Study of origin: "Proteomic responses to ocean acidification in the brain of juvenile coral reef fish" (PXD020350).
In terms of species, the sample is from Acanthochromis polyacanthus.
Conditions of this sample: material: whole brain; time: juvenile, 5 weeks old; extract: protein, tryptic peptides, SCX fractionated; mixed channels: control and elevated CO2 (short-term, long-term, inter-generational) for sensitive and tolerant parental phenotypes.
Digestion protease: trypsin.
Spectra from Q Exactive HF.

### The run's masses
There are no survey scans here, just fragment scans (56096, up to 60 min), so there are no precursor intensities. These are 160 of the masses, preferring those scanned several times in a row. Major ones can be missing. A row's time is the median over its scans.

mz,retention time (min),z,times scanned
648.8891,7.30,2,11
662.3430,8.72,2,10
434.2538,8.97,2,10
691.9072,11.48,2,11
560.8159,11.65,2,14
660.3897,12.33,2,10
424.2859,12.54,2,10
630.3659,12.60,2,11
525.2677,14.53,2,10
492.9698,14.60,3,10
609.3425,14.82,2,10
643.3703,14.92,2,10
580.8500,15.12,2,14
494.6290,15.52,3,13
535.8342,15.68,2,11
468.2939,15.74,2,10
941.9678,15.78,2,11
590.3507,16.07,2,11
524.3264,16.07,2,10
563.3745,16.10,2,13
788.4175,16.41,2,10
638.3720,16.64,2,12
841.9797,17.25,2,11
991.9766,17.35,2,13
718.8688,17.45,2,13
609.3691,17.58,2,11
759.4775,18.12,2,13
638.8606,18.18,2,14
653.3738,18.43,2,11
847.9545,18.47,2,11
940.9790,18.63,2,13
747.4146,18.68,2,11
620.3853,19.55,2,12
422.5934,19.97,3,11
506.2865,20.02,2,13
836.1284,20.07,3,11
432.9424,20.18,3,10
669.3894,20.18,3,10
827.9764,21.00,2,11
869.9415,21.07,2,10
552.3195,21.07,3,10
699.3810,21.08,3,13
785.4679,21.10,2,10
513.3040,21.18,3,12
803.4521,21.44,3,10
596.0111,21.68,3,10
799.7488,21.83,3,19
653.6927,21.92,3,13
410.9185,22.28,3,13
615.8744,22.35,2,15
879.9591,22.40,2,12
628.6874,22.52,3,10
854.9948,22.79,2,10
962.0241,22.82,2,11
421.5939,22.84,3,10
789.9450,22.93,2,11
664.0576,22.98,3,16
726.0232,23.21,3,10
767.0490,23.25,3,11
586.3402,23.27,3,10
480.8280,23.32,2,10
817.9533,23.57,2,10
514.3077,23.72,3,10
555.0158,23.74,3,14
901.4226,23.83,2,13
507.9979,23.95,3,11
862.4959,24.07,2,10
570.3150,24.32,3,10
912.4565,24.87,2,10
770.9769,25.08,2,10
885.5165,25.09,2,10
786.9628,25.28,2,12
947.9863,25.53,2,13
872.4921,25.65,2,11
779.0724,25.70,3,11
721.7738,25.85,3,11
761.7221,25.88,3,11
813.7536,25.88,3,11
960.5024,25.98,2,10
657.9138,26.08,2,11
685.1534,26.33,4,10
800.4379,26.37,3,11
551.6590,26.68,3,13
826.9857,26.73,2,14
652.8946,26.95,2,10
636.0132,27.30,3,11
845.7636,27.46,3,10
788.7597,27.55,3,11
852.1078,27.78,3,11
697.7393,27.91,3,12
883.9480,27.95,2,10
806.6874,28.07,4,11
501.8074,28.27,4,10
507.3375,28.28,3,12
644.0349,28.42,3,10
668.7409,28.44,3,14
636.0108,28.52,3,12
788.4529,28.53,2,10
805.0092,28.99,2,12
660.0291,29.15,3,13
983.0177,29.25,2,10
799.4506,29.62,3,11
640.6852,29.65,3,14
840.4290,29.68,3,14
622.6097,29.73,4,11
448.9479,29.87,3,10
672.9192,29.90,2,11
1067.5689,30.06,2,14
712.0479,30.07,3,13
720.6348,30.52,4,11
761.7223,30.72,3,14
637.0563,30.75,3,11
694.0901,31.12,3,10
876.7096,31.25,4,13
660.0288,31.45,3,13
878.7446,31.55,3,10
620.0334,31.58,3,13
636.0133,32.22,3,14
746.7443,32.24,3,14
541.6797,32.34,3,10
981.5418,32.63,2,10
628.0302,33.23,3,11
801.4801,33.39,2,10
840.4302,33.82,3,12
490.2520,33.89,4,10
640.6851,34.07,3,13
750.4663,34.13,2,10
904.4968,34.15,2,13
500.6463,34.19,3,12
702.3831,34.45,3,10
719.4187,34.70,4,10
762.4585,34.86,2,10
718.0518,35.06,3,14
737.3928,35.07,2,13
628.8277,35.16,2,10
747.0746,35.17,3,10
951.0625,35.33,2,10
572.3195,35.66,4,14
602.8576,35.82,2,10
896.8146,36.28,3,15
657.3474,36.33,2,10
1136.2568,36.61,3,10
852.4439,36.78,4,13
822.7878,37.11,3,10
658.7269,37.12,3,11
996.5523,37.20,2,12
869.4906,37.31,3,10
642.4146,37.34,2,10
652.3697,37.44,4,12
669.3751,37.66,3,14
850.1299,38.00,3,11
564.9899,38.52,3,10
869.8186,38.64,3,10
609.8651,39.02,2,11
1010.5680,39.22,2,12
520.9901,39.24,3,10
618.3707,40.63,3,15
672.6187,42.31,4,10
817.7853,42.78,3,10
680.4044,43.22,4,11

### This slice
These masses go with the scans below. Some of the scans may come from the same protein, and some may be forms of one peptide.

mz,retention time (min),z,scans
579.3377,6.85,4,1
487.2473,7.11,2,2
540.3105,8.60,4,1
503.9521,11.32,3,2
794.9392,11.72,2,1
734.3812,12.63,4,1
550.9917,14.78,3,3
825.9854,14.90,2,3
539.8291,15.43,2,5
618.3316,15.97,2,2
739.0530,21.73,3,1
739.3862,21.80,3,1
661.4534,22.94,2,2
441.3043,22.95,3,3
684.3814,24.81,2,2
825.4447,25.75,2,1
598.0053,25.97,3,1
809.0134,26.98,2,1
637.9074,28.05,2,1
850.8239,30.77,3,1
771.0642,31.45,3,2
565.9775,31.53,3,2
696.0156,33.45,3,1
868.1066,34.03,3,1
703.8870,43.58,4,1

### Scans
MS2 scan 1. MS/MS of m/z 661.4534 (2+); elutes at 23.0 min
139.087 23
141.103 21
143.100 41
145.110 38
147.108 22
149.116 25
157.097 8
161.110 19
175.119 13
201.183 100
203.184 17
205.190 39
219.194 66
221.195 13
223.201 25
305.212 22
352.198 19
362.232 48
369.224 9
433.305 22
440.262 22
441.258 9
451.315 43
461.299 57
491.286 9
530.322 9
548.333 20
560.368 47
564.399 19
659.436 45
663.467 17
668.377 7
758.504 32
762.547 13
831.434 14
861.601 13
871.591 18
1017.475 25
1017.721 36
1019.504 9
Annotation: 451.315 (y1+) | 564.399 (y2+) | 663.467 (y3+) | 861.601 (y5+) | 362.232 (b1+) | 461.299 (b2+) | 560.368 (b3+) | 659.436 (b4+) | 758.504 (b5+) | 871.591 (b6+) | 433.305 (a2+) | 305.212 (whole tag)
Best match: [iTRAQ8plex]-GVVVVLK[iTRAQ8plex]
Posterior probability: 99%

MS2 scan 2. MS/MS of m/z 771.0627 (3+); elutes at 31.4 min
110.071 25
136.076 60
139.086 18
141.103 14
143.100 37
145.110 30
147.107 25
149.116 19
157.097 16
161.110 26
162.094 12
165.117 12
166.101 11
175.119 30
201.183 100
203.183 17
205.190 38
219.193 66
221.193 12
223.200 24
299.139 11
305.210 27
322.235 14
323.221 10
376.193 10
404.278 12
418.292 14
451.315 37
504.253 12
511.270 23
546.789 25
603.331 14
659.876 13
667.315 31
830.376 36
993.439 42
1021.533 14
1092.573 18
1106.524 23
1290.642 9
Annotation: 175.119 (y1+) | 376.193 (y4+) | 504.253 (y5+) | 667.315 (y6+) | 830.376 (y7+) | 993.439 (y8+) | 1106.524 (y9+) | 1290.642 (y11+) | 1021.533 (b6+) | 511.270 (b6++) | 1092.573 (b7+) | 546.789 (b7++) | 603.331 (b8++) | 659.876 (b9++) | 136.076 (imm(Y)) | 305.210 (whole tag)
Best match: [iTRAQ8plex]-NRPSFDAILYYYQSGGR
Posterior probability: 99%

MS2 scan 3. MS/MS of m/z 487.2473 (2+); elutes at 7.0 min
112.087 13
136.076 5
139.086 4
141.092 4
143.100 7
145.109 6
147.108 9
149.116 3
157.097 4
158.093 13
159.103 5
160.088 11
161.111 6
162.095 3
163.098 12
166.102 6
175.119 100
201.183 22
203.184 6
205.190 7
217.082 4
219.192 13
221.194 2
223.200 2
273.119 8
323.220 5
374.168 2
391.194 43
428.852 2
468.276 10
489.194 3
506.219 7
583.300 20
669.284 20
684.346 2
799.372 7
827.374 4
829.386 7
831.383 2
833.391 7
Annotation: no ion series assigned
Best match: not identified

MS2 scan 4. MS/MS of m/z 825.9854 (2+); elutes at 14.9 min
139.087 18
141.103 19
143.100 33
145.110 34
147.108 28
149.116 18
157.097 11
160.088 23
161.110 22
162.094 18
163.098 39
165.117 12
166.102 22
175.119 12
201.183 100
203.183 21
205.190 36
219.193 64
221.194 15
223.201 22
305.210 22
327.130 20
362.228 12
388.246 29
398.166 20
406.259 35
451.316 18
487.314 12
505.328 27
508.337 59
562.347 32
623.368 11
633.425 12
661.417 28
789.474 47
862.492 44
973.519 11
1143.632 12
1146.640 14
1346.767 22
Annotation: 451.316 (y1+) | 508.337 (y2+) | 623.368 (y3+) | 862.492 (y6+) | 1146.640 (y9+) | 406.259 (b1+) | 505.328 (b2+) | 562.347 (b3+) | 661.417 (b4+) | 789.474 (b5+) | 1143.632 (b9+) | 973.519 (y7-NH3+) | 487.314 (b2-H2O+) | 633.425 (a4+) | 305.210 (whole tag)
Best match: [iTRAQ8plex]-TVGVQPAADGK[iTRAQ8plex]
Posterior probability: 99%

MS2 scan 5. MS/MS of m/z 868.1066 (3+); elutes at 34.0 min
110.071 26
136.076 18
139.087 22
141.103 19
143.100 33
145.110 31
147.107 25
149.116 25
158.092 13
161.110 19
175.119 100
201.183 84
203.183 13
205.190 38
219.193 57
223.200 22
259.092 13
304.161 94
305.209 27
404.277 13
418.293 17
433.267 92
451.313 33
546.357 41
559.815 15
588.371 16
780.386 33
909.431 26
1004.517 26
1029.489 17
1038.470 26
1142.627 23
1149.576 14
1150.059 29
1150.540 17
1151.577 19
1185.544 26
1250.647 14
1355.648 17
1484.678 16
Annotation: 175.119 (y1+) | 304.161 (y2+) | 780.386 (y6+) | 909.431 (y7+) | 1038.470 (y8+) | 1185.544 (y9+) | 1355.648 (y11+) | 1484.678 (y12+) | 433.267 (b1+) | 546.357 (b2+) | 559.815 (b7++) | 158.092 (y1-NH3+) | 259.092 (int(EE)) | 305.209 (whole tag)
Best match: [iTRAQ8plex]-QLPFRGDEGLFEESFIEER
Posterior probability: 99%

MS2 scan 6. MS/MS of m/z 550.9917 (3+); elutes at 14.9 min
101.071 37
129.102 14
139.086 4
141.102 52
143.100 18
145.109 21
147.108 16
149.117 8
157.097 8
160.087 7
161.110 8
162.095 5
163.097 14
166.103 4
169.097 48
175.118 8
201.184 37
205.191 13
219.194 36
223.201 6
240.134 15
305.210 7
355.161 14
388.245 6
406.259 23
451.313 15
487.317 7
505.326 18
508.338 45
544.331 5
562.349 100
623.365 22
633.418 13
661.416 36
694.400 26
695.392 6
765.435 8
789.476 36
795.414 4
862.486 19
The same neutral mass as scan 4, in a different charge state and at about the same time. Shared peaks include scan 4's b2+, b3+, b4+, b5+, y1+, y2+, y3+ and y6+.
Annotation: 451.313 (y1+) | 508.338 (y2+) | 623.365 (y3+) | 694.400 (y4+) | 765.435 (y5+) | 862.486 (y6+) | 406.259 (b1+) | 505.326 (b2+) | 562.349 (b3+) | 661.416 (b4+) | 789.476 (b5+) | 487.317 (b2-H2O+) | 544.331 (b3-H2O+) | 633.418 (a4+) | 129.102 (int(VG-CO)) | 141.102 (int(PA-CO)) | 157.097 (int(VG)) | 169.097 (int(PA)) | 240.134 (int(PAA)) | 355.161 (int(PAAD)) | 101.071 (imm(Q)) | 305.210 (whole tag)
Best match: [iTRAQ8plex]-TVGVQPAADGK[iTRAQ8plex]
Posterior probability: 99%

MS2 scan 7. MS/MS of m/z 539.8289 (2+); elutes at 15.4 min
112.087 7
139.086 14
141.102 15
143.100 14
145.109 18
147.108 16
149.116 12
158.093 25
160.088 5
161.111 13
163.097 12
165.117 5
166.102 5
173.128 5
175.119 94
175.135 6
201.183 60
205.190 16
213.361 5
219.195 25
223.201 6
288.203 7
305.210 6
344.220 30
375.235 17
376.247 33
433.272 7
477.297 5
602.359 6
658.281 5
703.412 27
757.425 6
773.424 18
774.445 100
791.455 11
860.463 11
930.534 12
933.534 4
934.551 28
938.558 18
Annotation: 175.119 (y1+) | 288.203 (y2+) | 375.235 (y3+) | 602.359 (y5+) | 703.412 (y6+) | 376.247 (b1+) | 477.297 (b2+) | 791.455 (b5+) | 158.093 (y1-NH3+) | 112.087 (imm(R-NH3)) | 305.210 (whole tag)
Best match: [iTRAQ8plex]-ATLNSLR
Posterior probability: 98%

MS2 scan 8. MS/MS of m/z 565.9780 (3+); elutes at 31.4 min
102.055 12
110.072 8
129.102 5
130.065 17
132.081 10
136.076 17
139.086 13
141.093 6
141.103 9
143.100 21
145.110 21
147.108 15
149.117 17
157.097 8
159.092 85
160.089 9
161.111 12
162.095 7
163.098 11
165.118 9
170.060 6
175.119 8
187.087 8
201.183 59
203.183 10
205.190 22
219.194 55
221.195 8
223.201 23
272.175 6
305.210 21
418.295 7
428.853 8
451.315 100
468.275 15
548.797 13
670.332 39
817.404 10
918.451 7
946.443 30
Annotation: 451.315 (y1+) | 468.275 (b1+) | 670.332 (b3+) | 817.404 (b4+) | 946.443 (b5+) | 918.451 (a5+) | 102.055 (imm(E)) | 136.076 (imm(Y)) | 159.092 (imm(W)) | 305.210 (whole tag)
Best match: [iTRAQ8plex]-YSDFEWLK[iTRAQ8plex]
Posterior probability: 99%

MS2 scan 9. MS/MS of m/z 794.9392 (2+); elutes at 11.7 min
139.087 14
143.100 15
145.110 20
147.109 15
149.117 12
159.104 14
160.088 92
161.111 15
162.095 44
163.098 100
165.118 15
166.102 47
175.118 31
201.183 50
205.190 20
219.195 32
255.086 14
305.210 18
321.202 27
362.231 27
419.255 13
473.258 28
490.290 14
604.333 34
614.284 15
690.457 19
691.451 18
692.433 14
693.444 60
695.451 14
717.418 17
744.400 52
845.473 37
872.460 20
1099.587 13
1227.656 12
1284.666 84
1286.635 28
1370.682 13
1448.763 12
Annotation: 175.118 (y1+) | 744.400 (y7+) | 872.460 (y8+) | 1099.587 (y10+) | 1227.656 (y12+) | 362.231 (b1+) | 419.255 (b2+) | 490.290 (b3+) | 604.333 (b4+) | 717.418 (b5+) | 845.473 (b6+) | 305.210 (whole tag)
Best match: [iTRAQ8plex]-GGANIQPAATQTR
Posterior probability: 99%

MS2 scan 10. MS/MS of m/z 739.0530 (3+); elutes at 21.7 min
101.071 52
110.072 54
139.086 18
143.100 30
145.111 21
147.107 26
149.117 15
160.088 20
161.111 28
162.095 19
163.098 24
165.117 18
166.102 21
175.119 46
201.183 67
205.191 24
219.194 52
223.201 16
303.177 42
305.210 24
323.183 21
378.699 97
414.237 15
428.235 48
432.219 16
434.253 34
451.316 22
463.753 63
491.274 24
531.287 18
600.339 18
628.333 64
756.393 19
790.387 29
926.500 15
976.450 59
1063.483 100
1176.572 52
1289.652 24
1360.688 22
Annotation: 175.119 (y1+) | 303.177 (y2+) | 432.219 (y3+) | 531.287 (y4+) | 790.387 (y6+) | 976.450 (y8+) | 1063.483 (y9+) | 1176.572 (y10+) | 1289.652 (y11+) | 1360.688 (y12+) | 434.253 (b1+) | 491.274 (b2+) | 628.333 (b3+) | 756.393 (b4+) | 378.699 (b4++) | 428.235 (b5++) | 926.500 (b6+) | 463.753 (b6++) | 600.339 (a3+) | 101.071 (imm(Q)) | 110.072 (imm(H)) | 305.210 (whole tag)
Best match: [iTRAQ8plex]-EGHQVALLSGEMQVEQR
Posterior probability: 99%

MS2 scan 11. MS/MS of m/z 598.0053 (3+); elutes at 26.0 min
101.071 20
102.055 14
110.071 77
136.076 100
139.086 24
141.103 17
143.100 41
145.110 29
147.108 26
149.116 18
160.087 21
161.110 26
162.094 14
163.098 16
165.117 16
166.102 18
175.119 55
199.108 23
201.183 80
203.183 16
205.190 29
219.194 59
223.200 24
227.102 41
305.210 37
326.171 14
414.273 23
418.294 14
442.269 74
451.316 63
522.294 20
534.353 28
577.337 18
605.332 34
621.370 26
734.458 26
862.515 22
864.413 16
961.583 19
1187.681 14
Annotation: 175.119 (y1+) | 522.294 (y4+) | 621.370 (y5+) | 734.458 (y6+) | 862.515 (y7+) | 961.583 (y8+) | 1187.681 (y10+) | 442.269 (b1+) | 605.332 (b2+) | 414.273 (a1+) | 577.337 (a2+) | 199.108 (int(PE-CO)) | 227.102 (int(PE)) | 326.171 (int(PEV)) | 101.071 (imm(Q)) | 102.055 (imm(E)) | 110.071 (imm(H)) | 136.076 (imm(Y)) | 305.210 (whole tag)
Best match: [iTRAQ8plex]-HYPEVQLVYAIR
Posterior probability: 99%

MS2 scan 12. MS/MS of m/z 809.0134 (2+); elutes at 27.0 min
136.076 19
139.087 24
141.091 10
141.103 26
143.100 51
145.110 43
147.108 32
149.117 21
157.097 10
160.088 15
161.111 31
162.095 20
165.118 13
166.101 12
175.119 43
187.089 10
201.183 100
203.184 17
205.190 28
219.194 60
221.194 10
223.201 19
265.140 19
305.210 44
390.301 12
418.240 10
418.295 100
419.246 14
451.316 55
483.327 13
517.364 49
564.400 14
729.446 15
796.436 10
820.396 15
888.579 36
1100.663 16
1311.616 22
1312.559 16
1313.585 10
Annotation: 451.316 (y1+) | 564.400 (y2+) | 888.579 (y5+) | 1100.663 (y7+) | 418.295 (b1+) | 517.364 (b2+) | 729.446 (b4+) | 390.301 (a1+) | 305.210 (whole tag)
Best match: [iTRAQ8plex]-IVPDPNIIK[iTRAQ8plex]
Posterior probability: 99%

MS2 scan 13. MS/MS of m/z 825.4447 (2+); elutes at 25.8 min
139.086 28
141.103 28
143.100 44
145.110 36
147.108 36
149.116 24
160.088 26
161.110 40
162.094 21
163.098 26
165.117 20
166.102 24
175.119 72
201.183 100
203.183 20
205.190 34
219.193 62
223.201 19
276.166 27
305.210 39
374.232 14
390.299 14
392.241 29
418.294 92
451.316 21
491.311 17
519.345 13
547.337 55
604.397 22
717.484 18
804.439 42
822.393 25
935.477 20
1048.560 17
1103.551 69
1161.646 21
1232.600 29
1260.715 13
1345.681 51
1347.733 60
Annotation: 175.119 (y1+) | 804.439 (y7+) | 1103.551 (y10+) | 1232.600 (y11+) | 418.294 (b1+) | 547.337 (b2+) | 390.299 (a1+) | 519.345 (a2+) | 305.210 (whole tag)
Best match: [iTRAQ8plex]-LEPSDLQMSAVR
Posterior probability: 90%

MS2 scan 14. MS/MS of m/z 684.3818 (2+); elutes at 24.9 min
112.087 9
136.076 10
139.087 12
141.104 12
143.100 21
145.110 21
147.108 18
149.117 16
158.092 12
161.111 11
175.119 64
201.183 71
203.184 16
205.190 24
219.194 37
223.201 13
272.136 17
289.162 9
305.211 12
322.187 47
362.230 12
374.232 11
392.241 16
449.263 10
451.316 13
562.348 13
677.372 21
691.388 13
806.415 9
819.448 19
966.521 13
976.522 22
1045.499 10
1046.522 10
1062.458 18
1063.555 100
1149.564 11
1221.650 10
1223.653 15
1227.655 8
Annotation: 175.119 (y1+) | 289.162 (y2+) | 677.372 (y5+) | 806.415 (y6+) | 976.522 (y8+) | 392.241 (b1+) | 449.263 (b2+) | 562.348 (b3+) | 691.388 (b4+) | 819.448 (b5+) | 966.521 (b6+) | 158.092 (y1-NH3+) | 272.136 (y2-NH3+) | 112.087 (imm(R-NH3)) | 305.211 (whole tag)
Best match: [iTRAQ8plex]-SGLEQFINR
Posterior probability: 99%

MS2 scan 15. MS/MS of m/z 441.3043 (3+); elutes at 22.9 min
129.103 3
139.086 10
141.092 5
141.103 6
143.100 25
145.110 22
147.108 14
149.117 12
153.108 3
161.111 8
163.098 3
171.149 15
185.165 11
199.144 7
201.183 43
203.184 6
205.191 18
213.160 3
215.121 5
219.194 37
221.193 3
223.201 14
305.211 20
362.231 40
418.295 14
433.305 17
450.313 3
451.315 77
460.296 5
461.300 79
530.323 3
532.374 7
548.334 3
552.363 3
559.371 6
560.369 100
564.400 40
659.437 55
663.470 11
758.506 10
Same neutral mass as scan 1, at another charge and at about the same time. Recurring here: scan 1's b1+, b2+, b3+, b4+, b5+, y1+, y2+ and y3+.
Annotation: 451.315 (y1+) | 564.400 (y2+) | 663.470 (y3+) | 362.231 (b1+) | 461.300 (b2+) | 560.369 (b3+) | 659.437 (b4+) | 758.506 (b5+) | 433.305 (a2+) | 532.374 (a3+) | 171.149 (int(VV-CO)) | 185.165 (int(VL-CO)) | 199.144 (int(VV)) | 213.160 (int(VL)) | 305.211 (whole tag)
Best match: [iTRAQ8plex]-GVVVVLK[iTRAQ8plex]
Posterior probability: 99%

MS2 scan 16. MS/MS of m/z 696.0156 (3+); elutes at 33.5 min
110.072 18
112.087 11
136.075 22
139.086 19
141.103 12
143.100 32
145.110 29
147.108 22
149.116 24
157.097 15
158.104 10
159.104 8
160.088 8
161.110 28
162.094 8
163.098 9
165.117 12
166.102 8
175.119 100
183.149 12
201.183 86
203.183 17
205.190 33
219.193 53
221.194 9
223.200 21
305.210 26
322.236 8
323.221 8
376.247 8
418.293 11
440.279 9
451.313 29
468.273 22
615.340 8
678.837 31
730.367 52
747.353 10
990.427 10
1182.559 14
Annotation: 175.119 (y1+) | 747.353 (y5+) | 990.427 (y7+) | 678.837 (y10++) | 468.273 (b1+) | 615.340 (b2+) | 730.367 (b3+) | 440.279 (a1+) | 112.087 (imm(R-NH3)) | 136.075 (imm(Y)) | 305.210 (whole tag)
Best match: [iTRAQ8plex]-YFDPLRNEYFFDR
Posterior probability: 99%

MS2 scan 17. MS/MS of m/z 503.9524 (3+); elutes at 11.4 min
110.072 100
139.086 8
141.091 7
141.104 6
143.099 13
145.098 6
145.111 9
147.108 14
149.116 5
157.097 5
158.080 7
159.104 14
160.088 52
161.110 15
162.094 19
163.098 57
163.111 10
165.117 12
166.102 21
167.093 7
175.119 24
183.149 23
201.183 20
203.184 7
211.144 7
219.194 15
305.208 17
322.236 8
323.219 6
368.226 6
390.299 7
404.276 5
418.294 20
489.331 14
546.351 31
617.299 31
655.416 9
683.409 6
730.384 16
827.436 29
Annotation: 175.119 (y1+) | 617.299 (y5+) | 730.384 (y6+) | 827.436 (y7+) | 418.294 (b1+) | 489.331 (b2+) | 546.351 (b3+) | 683.409 (b4+) | 390.299 (a1+) | 655.416 (a4+) | 183.149 (int(PL-CO)) | 211.144 (int(PL)) | 110.072 (imm(H))
Best match: [iTRAQ8plex]-IAGHPLAQNER
Posterior probability: 99%

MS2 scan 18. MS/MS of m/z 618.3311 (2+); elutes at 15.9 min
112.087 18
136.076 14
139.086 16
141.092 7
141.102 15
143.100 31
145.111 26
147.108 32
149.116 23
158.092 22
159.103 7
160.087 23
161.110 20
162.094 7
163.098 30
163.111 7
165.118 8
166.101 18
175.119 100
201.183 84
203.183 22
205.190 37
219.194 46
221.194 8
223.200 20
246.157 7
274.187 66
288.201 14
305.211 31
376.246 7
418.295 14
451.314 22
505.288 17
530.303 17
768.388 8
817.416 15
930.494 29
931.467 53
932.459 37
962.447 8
Annotation: 175.119 (y1+) | 274.187 (y2+) | 768.388 (y6+) | 158.092 (y1-NH3+) | 112.087 (imm(R-NH3)) | 136.076 (imm(Y)) | 305.211 (whole tag)
Best match: [iTRAQ8plex]-YTTYEVR
Posterior probability: 85%
Other candidates: [iTRAQ8plex]-YTTYLDR (confidence 10%)
Another sequence also explains some of the peaks.

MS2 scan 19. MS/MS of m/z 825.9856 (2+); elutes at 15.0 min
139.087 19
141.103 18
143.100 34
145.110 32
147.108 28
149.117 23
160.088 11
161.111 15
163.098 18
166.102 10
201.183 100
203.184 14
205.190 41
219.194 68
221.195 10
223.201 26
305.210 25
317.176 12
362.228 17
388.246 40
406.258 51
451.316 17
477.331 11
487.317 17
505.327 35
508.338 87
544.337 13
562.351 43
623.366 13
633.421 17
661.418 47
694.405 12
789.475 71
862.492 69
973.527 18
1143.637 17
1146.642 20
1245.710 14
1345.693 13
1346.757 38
Same precursor as scan 4 and at about the same time. The peaks in common include that scan's b4+, b5+, b9+, y1+, y2+, y3+, y6+ and y9+.
Annotation: 451.316 (y1+) | 508.338 (y2+) | 623.366 (y3+) | 694.405 (y4+) | 862.492 (y6+) | 1146.642 (y9+) | 1245.710 (y10+) | 406.258 (b1+) | 505.327 (b2+) | 562.351 (b3+) | 661.418 (b4+) | 789.475 (b5+) | 1143.637 (b9+) | 973.527 (y7-NH3+) | 487.317 (b2-H2O+) | 544.337 (b3-H2O+) | 477.331 (a2+) | 633.421 (a4+) | 305.210 (whole tag)
Best match: [iTRAQ8plex]-TVGVQPAADGK[iTRAQ8plex]
Posterior probability: 99%

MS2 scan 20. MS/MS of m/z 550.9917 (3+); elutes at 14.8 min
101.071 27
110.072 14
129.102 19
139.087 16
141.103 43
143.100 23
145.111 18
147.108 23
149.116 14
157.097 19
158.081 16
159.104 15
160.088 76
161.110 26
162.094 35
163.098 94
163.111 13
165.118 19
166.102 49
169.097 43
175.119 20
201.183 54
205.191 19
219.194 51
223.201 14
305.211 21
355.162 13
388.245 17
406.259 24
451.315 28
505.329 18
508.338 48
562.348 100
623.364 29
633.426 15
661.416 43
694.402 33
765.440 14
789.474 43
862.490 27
Same precursor as scan 6 and at about the same time. Recurring here: scan 6's b4+, b5+, y1+, y2+, y3+, y4+, y5+ and y6+.
Annotation: 451.315 (y1+) | 508.338 (y2+) | 623.364 (y3+) | 694.402 (y4+) | 765.440 (y5+) | 862.490 (y6+) | 406.259 (b1+) | 505.329 (b2+) | 562.348 (b3+) | 661.416 (b4+) | 789.474 (b5+) | 633.426 (a4+) | 355.162 (int(PAAD)) | 101.071 (imm(Q)) | 305.211 (whole tag)
Best match: [iTRAQ8plex]-TVGVQPAADGK[iTRAQ8plex]
Posterior probability: 99%

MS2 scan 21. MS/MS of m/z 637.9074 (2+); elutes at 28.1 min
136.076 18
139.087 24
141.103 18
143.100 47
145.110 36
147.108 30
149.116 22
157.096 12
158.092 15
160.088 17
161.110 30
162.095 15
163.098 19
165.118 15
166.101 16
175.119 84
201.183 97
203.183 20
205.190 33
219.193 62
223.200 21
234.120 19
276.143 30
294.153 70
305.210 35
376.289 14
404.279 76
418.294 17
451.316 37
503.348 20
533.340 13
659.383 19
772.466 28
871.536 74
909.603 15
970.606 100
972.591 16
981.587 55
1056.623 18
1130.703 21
Annotation: 175.119 (y1+) | 659.383 (y6+) | 772.466 (y7+) | 871.536 (y8+) | 404.279 (b1+) | 503.348 (b2+) | 158.092 (y1-NH3+) | 376.289 (a1+) | 305.210 (whole tag)
Best match: [iTRAQ8plex]-VVINISGLR
Posterior probability: 99%

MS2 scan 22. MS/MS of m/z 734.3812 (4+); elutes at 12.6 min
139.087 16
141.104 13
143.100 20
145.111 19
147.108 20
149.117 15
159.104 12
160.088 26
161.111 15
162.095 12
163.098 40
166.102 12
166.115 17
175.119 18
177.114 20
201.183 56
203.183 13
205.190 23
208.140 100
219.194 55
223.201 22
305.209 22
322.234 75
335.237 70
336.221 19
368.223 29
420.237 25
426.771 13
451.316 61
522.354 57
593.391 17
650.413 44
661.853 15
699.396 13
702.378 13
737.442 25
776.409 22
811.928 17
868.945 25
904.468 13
Annotation: 451.316 (y1+) | 522.354 (y2+) | 593.391 (y3+) | 650.413 (y4+) | 737.442 (y5+) | 420.237 (b1+) | 426.771 (b2++) | 661.853 (b6++) | 776.409 (b9++) | 811.928 (b10++) | 868.945 (b11++) | 904.468 (b12++) | 305.209 (whole tag)
Best match: [iTRAQ8plex]-DK[iTRAQ8plex]PEEN[Deamidated]GTAANATDSSSGAAK[iTRAQ8plex]
Posterior probability: 95%

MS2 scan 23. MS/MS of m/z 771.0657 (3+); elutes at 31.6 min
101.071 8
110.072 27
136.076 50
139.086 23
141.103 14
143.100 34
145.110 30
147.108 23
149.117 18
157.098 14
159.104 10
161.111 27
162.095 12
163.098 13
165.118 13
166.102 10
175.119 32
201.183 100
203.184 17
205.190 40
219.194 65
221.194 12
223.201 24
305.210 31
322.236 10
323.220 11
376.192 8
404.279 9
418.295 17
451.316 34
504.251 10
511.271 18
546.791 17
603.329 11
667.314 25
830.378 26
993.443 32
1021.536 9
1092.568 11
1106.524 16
Same precursor as scan 2 and at about the same time. Shared peaks include that scan's b8++, y1+, y4+, y5+, y6+, y7+, y8+ and y9+.
Annotation: 175.119 (y1+) | 376.192 (y4+) | 504.251 (y5+) | 667.314 (y6+) | 830.378 (y7+) | 993.443 (y8+) | 1106.524 (y9+) | 1021.536 (b6+) | 511.271 (b6++) | 1092.568 (b7+) | 546.791 (b7++) | 603.329 (b8++) | 101.071 (imm(Q)) | 136.076 (imm(Y)) | 305.210 (whole tag)
Best match: [iTRAQ8plex]-NRPSFDAILYYYQSGGR
Posterior probability: 99%

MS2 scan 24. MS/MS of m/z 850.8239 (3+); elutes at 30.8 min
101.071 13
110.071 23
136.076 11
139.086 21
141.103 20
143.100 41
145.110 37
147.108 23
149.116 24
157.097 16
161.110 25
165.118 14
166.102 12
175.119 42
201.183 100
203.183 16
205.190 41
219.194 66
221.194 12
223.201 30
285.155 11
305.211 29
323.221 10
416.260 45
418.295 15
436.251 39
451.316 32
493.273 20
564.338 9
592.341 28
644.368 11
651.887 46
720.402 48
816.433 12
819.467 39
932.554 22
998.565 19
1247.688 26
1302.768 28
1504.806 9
Annotation: no ion series assigned
Best match: not identified
Part of the spectrum fits: [iTRAQ8plex]-MGVQVIISDPEK[iTRAQ8plex]LDQIR, charge 3, m/z 850.49; its peaks: 175.119 (y1+) | 416.260 (y3+) | 493.273 (b2+) | 592.341 (b3+) | 644.368 (y5+) | 720.402 (b4+) | 819.467 (b5+) | 932.554 (b6+) | 1302.768 (y8+)

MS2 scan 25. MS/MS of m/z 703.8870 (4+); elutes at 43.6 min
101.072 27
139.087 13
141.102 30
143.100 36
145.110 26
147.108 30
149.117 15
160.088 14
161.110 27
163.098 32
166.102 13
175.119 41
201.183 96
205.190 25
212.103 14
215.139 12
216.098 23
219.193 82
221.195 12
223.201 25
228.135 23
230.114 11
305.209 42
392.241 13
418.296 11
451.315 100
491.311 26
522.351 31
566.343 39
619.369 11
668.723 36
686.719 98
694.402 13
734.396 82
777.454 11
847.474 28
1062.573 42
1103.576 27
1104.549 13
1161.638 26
Annotation: 451.315 (y1+) | 566.343 (y2+) | 694.402 (y3+) | 392.241 (b1+) | 491.311 (b2+) | 619.369 (b3+) | 734.396 (b4+) | 847.474 (b5+) | 1062.573 (b7+) | 1161.638 (b8+) | 101.072 (imm(Q)) | 305.209 (whole tag)
Best match: [iTRAQ8plex]-SVQDLTNVVQTLLQQM[Oxidation]QDK[iTRAQ8plex]
Posterior probability: 99%

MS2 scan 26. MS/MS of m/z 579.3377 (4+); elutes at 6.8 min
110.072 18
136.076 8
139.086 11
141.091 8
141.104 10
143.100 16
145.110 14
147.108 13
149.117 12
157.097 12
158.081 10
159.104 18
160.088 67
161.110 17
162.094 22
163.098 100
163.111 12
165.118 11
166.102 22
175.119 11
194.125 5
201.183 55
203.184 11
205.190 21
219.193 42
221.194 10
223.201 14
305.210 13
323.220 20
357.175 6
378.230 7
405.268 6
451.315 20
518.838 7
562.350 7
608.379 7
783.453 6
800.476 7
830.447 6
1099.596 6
Annotation: 451.315 (y1+) | 830.447 (y4+) | 1099.596 (y7+) | 783.453 (b4+) | 608.379 (b5++) | 562.350 (y2-H2O+) | 110.072 (imm(H)) | 136.076 (imm(Y)) | 305.210 (whole tag)
Best match: [iTRAQ8plex]-RGQHK[iTRAQ8plex]PATSYEK[iTRAQ8plex]
Posterior probability: 90%

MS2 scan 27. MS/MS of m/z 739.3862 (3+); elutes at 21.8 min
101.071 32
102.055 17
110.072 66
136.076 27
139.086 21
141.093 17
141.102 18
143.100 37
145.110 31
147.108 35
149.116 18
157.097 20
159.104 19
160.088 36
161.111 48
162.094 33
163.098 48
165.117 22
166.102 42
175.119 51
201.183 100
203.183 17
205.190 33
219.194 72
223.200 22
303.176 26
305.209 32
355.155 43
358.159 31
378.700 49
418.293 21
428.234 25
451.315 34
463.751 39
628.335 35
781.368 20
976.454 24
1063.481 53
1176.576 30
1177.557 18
Annotation: 175.119 (y1+) | 303.176 (y2+) | 976.454 (y8+) | 1063.481 (y9+) | 1176.576 (y10+) | 628.335 (b3+) | 378.700 (b4++) | 428.234 (b5++) | 463.751 (b6++) | 101.071 (imm(Q)) | 102.055 (imm(E)) | 110.072 (imm(H))
Best match: [iTRAQ8plex]-EGHQVALLSGEMQVEQR as its M+1 isotope
Posterior probability: 99%

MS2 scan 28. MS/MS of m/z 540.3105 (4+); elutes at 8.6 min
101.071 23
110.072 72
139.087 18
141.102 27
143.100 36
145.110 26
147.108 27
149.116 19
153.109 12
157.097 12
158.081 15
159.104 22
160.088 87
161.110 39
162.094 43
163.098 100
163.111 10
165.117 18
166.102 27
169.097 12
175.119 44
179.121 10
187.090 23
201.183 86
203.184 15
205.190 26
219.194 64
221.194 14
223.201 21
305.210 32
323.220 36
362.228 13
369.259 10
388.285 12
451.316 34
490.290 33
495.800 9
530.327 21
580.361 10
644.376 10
Annotation: 451.316 (y1+) | 580.361 (y2+) | 362.228 (b1+) | 490.290 (b2+) | 530.327 (b4++) | 101.071 (imm(Q)) | 110.072 (imm(H)) | 305.210 (whole tag)
Best match: [iTRAQ8plex]-GQHK[iTRAQ8plex]PATSYEK[iTRAQ8plex]
Posterior probability: 90%

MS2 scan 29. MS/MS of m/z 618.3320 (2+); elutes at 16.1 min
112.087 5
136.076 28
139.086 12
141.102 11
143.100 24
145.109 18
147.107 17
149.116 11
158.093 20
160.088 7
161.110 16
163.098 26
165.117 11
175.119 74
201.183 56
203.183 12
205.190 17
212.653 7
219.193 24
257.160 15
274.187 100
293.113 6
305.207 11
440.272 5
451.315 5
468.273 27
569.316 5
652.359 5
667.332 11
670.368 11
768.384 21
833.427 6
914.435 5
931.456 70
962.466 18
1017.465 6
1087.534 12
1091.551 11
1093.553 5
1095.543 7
The same precursor as scan 18 and at about the same time. The peaks in common include scan 18's y1+, y2+ and y6+.
Annotation: 175.119 (y1+) | 274.187 (y2+) | 667.332 (y5+) | 768.384 (y6+) | 468.273 (b1+) | 569.316 (b2+) | 670.368 (b3+) | 833.427 (b4+) | 962.466 (b5+) | 158.093 (y1-NH3+) | 257.160 (y2-NH3+) | 652.359 (b3-H2O+) | 440.272 (a1+) | 293.113 (int(YE)) | 112.087 (imm(R-NH3)) | 136.076 (imm(Y))
Best match: [iTRAQ8plex]-YTTYEVR
Posterior probability: 99%

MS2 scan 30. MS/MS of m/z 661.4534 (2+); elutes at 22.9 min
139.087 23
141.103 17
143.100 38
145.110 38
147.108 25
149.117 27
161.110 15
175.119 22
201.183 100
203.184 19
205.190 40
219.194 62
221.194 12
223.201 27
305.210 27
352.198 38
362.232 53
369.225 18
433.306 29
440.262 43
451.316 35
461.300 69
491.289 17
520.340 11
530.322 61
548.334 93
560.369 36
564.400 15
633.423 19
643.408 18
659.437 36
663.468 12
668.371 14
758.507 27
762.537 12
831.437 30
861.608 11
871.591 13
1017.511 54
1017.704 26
Same precursor as scan 1 and at about the same time. Recurring here: scan 1's b3+, b4+, b5+, b6+, y1+, y2+, y3+ and y5+.
Annotation: 451.316 (y1+) | 564.400 (y2+) | 663.468 (y3+) | 762.537 (y4+) | 861.608 (y5+) | 362.232 (b1+) | 461.300 (b2+) | 560.369 (b3+) | 659.437 (b4+) | 758.507 (b5+) | 871.591 (b6+) | 433.306 (a2+) | 305.210 (whole tag)
Best match: [iTRAQ8plex]-GVVVVLK[iTRAQ8plex]
Posterior probability: 99%
Probable co-eluting peptide: [iTRAQ8plex]-WYVEAPPR, charge 2, m/z 661.36; its peaks: 175.119 (y1+) | 369.225 (y3+) | 440.262 (y4+) | 668.371 (y6+) | 831.437 (y7+)

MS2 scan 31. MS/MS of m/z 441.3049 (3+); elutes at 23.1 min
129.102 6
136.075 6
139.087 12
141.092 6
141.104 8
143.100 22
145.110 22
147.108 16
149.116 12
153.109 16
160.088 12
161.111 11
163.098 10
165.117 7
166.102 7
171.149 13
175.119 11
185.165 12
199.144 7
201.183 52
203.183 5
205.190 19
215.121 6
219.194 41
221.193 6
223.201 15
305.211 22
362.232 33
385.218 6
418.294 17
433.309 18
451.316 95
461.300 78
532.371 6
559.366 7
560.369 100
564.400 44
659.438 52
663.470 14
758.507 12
Same neutral mass as scan 1, in a different charge state and at about the same time. The peaks in common include that scan's b1+, b2+, b3+, b4+, b5+, y1+, y2+ and y3+.
Annotation: 451.316 (y1+) | 564.400 (y2+) | 663.470 (y3+) | 362.232 (b1+) | 461.300 (b2+) | 560.369 (b3+) | 659.438 (b4+) | 758.507 (b5+) | 433.309 (a2+) | 532.371 (a3+) | 171.149 (int(VV-CO)) | 199.144 (int(VV)) | 305.211 (whole tag)
Best match: [iTRAQ8plex]-GVVVVLK[iTRAQ8plex]
Posterior probability: 99%

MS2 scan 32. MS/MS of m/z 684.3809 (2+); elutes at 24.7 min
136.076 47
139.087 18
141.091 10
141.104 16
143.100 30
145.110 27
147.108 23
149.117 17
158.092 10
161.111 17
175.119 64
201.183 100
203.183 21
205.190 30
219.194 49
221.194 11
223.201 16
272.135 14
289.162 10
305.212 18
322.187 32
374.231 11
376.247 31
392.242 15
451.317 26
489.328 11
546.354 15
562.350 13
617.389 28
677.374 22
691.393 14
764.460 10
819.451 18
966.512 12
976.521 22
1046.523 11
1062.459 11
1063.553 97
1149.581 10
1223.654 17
Same precursor as scan 14 and at about the same time. Recurring here: that scan's b3+, b4+, b5+, b6+, y1+, y2+, y5+ and y8+.
Annotation: 175.119 (y1+) | 289.162 (y2+) | 677.374 (y5+) | 976.521 (y8+) | 392.242 (b1+) | 562.350 (b3+) | 691.393 (b4+) | 819.451 (b5+) | 966.512 (b6+) | 158.092 (y1-NH3+) | 272.135 (y2-NH3+) | 305.212 (whole tag)
Best match: [iTRAQ8plex]-SGLEQFINR
Posterior probability: 99%

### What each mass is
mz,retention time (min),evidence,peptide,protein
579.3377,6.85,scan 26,[iTRAQ8plex]-RGQHK[iTRAQ8plex]PATSYEK[iTRAQ8plex],Large ribosomal subunit protein eL28 (A0A3Q1GUV7)
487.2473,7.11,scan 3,unknown,-
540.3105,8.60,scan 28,[iTRAQ8plex]-GQHK[iTRAQ8plex]PATSYEK[iTRAQ8plex],Large ribosomal subunit protein eL28 (A0A3Q1GUV7)
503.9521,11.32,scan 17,[iTRAQ8plex]-IAGHPLAQNER,Sorting nexin 12 (A0A3Q1EH70)
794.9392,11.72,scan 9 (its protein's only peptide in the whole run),[iTRAQ8plex]-GGANIQPAATQTR,Calsyntenin 3 (A0A3Q1GRC4) (rests on one peptide)
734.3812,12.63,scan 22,[iTRAQ8plex]-DK[iTRAQ8plex]PEEN[Deamidated]GTAANATDSSSGAAK[iTRAQ8plex],RNA helicase (A0A3Q1G5F3)
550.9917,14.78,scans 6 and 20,[iTRAQ8plex]-TVGVQPAADGK[iTRAQ8plex],Large ribosomal subunit protein eL28 (A0A3Q1GUV7)
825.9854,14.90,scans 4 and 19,[iTRAQ8plex]-TVGVQPAADGK[iTRAQ8plex],Large ribosomal subunit protein eL28 (A0A3Q1GUV7)
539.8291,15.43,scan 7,[iTRAQ8plex]-ATLNSLR,Large ribosomal subunit protein eL28 (A0A3Q1GUV7)
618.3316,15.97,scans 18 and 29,[iTRAQ8plex]-YTTYEVR,Sorting nexin 12 (A0A3Q1EH70)
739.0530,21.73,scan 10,[iTRAQ8plex]-EGHQVALLSGEMQVEQR,RNA helicase (A0A3Q1G5F3)
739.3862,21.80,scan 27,[iTRAQ8plex]-EGHQVALLSGEMQVEQR as its M+1 isotope,RNA helicase (A0A3Q1G5F3)
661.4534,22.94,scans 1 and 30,[iTRAQ8plex]-GVVVVLK[iTRAQ8plex],Large ribosomal subunit protein eL28 (A0A3Q1GUV7)
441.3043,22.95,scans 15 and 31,[iTRAQ8plex]-GVVVVLK[iTRAQ8plex],Large ribosomal subunit protein eL28 (A0A3Q1GUV7)
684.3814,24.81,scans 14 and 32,[iTRAQ8plex]-SGLEQFINR,Sorting nexin 12 (A0A3Q1EH70)
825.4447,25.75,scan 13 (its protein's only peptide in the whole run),[iTRAQ8plex]-LEPSDLQMSAVR,Synaptotagmin 16 (A0A3Q1F7I7) (rests on one peptide)
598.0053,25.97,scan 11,[iTRAQ8plex]-HYPEVQLVYAIR,RNA helicase (A0A3Q1G5F3)
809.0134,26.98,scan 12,[iTRAQ8plex]-IVPDPNIIK[iTRAQ8plex],RNA helicase (A0A3Q1G5F3)
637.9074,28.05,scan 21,[iTRAQ8plex]-VVINISGLR,Potassium voltage-gated channel subfamily A member 3 (A0A3Q1GVD5)
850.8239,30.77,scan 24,unknown,-
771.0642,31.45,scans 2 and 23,[iTRAQ8plex]-NRPSFDAILYYYQSGGR,Potassium voltage-gated channel subfamily A member 3 (A0A3Q1GVD5)
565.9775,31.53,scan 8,[iTRAQ8plex]-YSDFEWLK[iTRAQ8plex],Sorting nexin 12 (A0A3Q1EH70)
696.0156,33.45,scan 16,[iTRAQ8plex]-YFDPLRNEYFFDR,Potassium voltage-gated channel subfamily A member 3 (A0A3Q1GVD5)
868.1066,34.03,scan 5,[iTRAQ8plex]-QLPFRGDEGLFEESFIEER,Sorting nexin 12 (A0A3Q1EH70)
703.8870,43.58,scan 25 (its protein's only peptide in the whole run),[iTRAQ8plex]-SVQDLTNVVQTLLQQM[Oxidation]QDK[iTRAQ8plex],Heat shock factor-binding protein 1 (A0A3Q1GUY4) (rests on one peptide)

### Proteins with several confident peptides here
- Scans 1, 4, 6, 7, 15, 19, 20, 26, 28, 30 and 31: 5 peptides of Large ribosomal subunit protein eL28 (A0A3Q1GUV7). These scans cover residues 48-65, 68-79 and 88-94 of its 137 residues.
- Scans 2, 16, 21 and 23: 3 peptides of Potassium voltage-gated channel subfamily A member 3 (A0A3Q1GVD5). These scans cover residues 76-84 and 109-138 of its 531 residues.
- Scans 5, 8, 14, 17, 18, 29 and 32: 5 peptides of Sorting nexin 12 (A0A3Q1EH70). These scans cover residues 47-53, 72-79, 101-119 and 121-140 of its 162 residues.
- Scans 10, 11, 12, 22 and 27: 4 peptides of RNA helicase (A0A3Q1G5F3). These scans cover residues 27-47, 197-208, 297-305 and 365-381 of its 519 residues.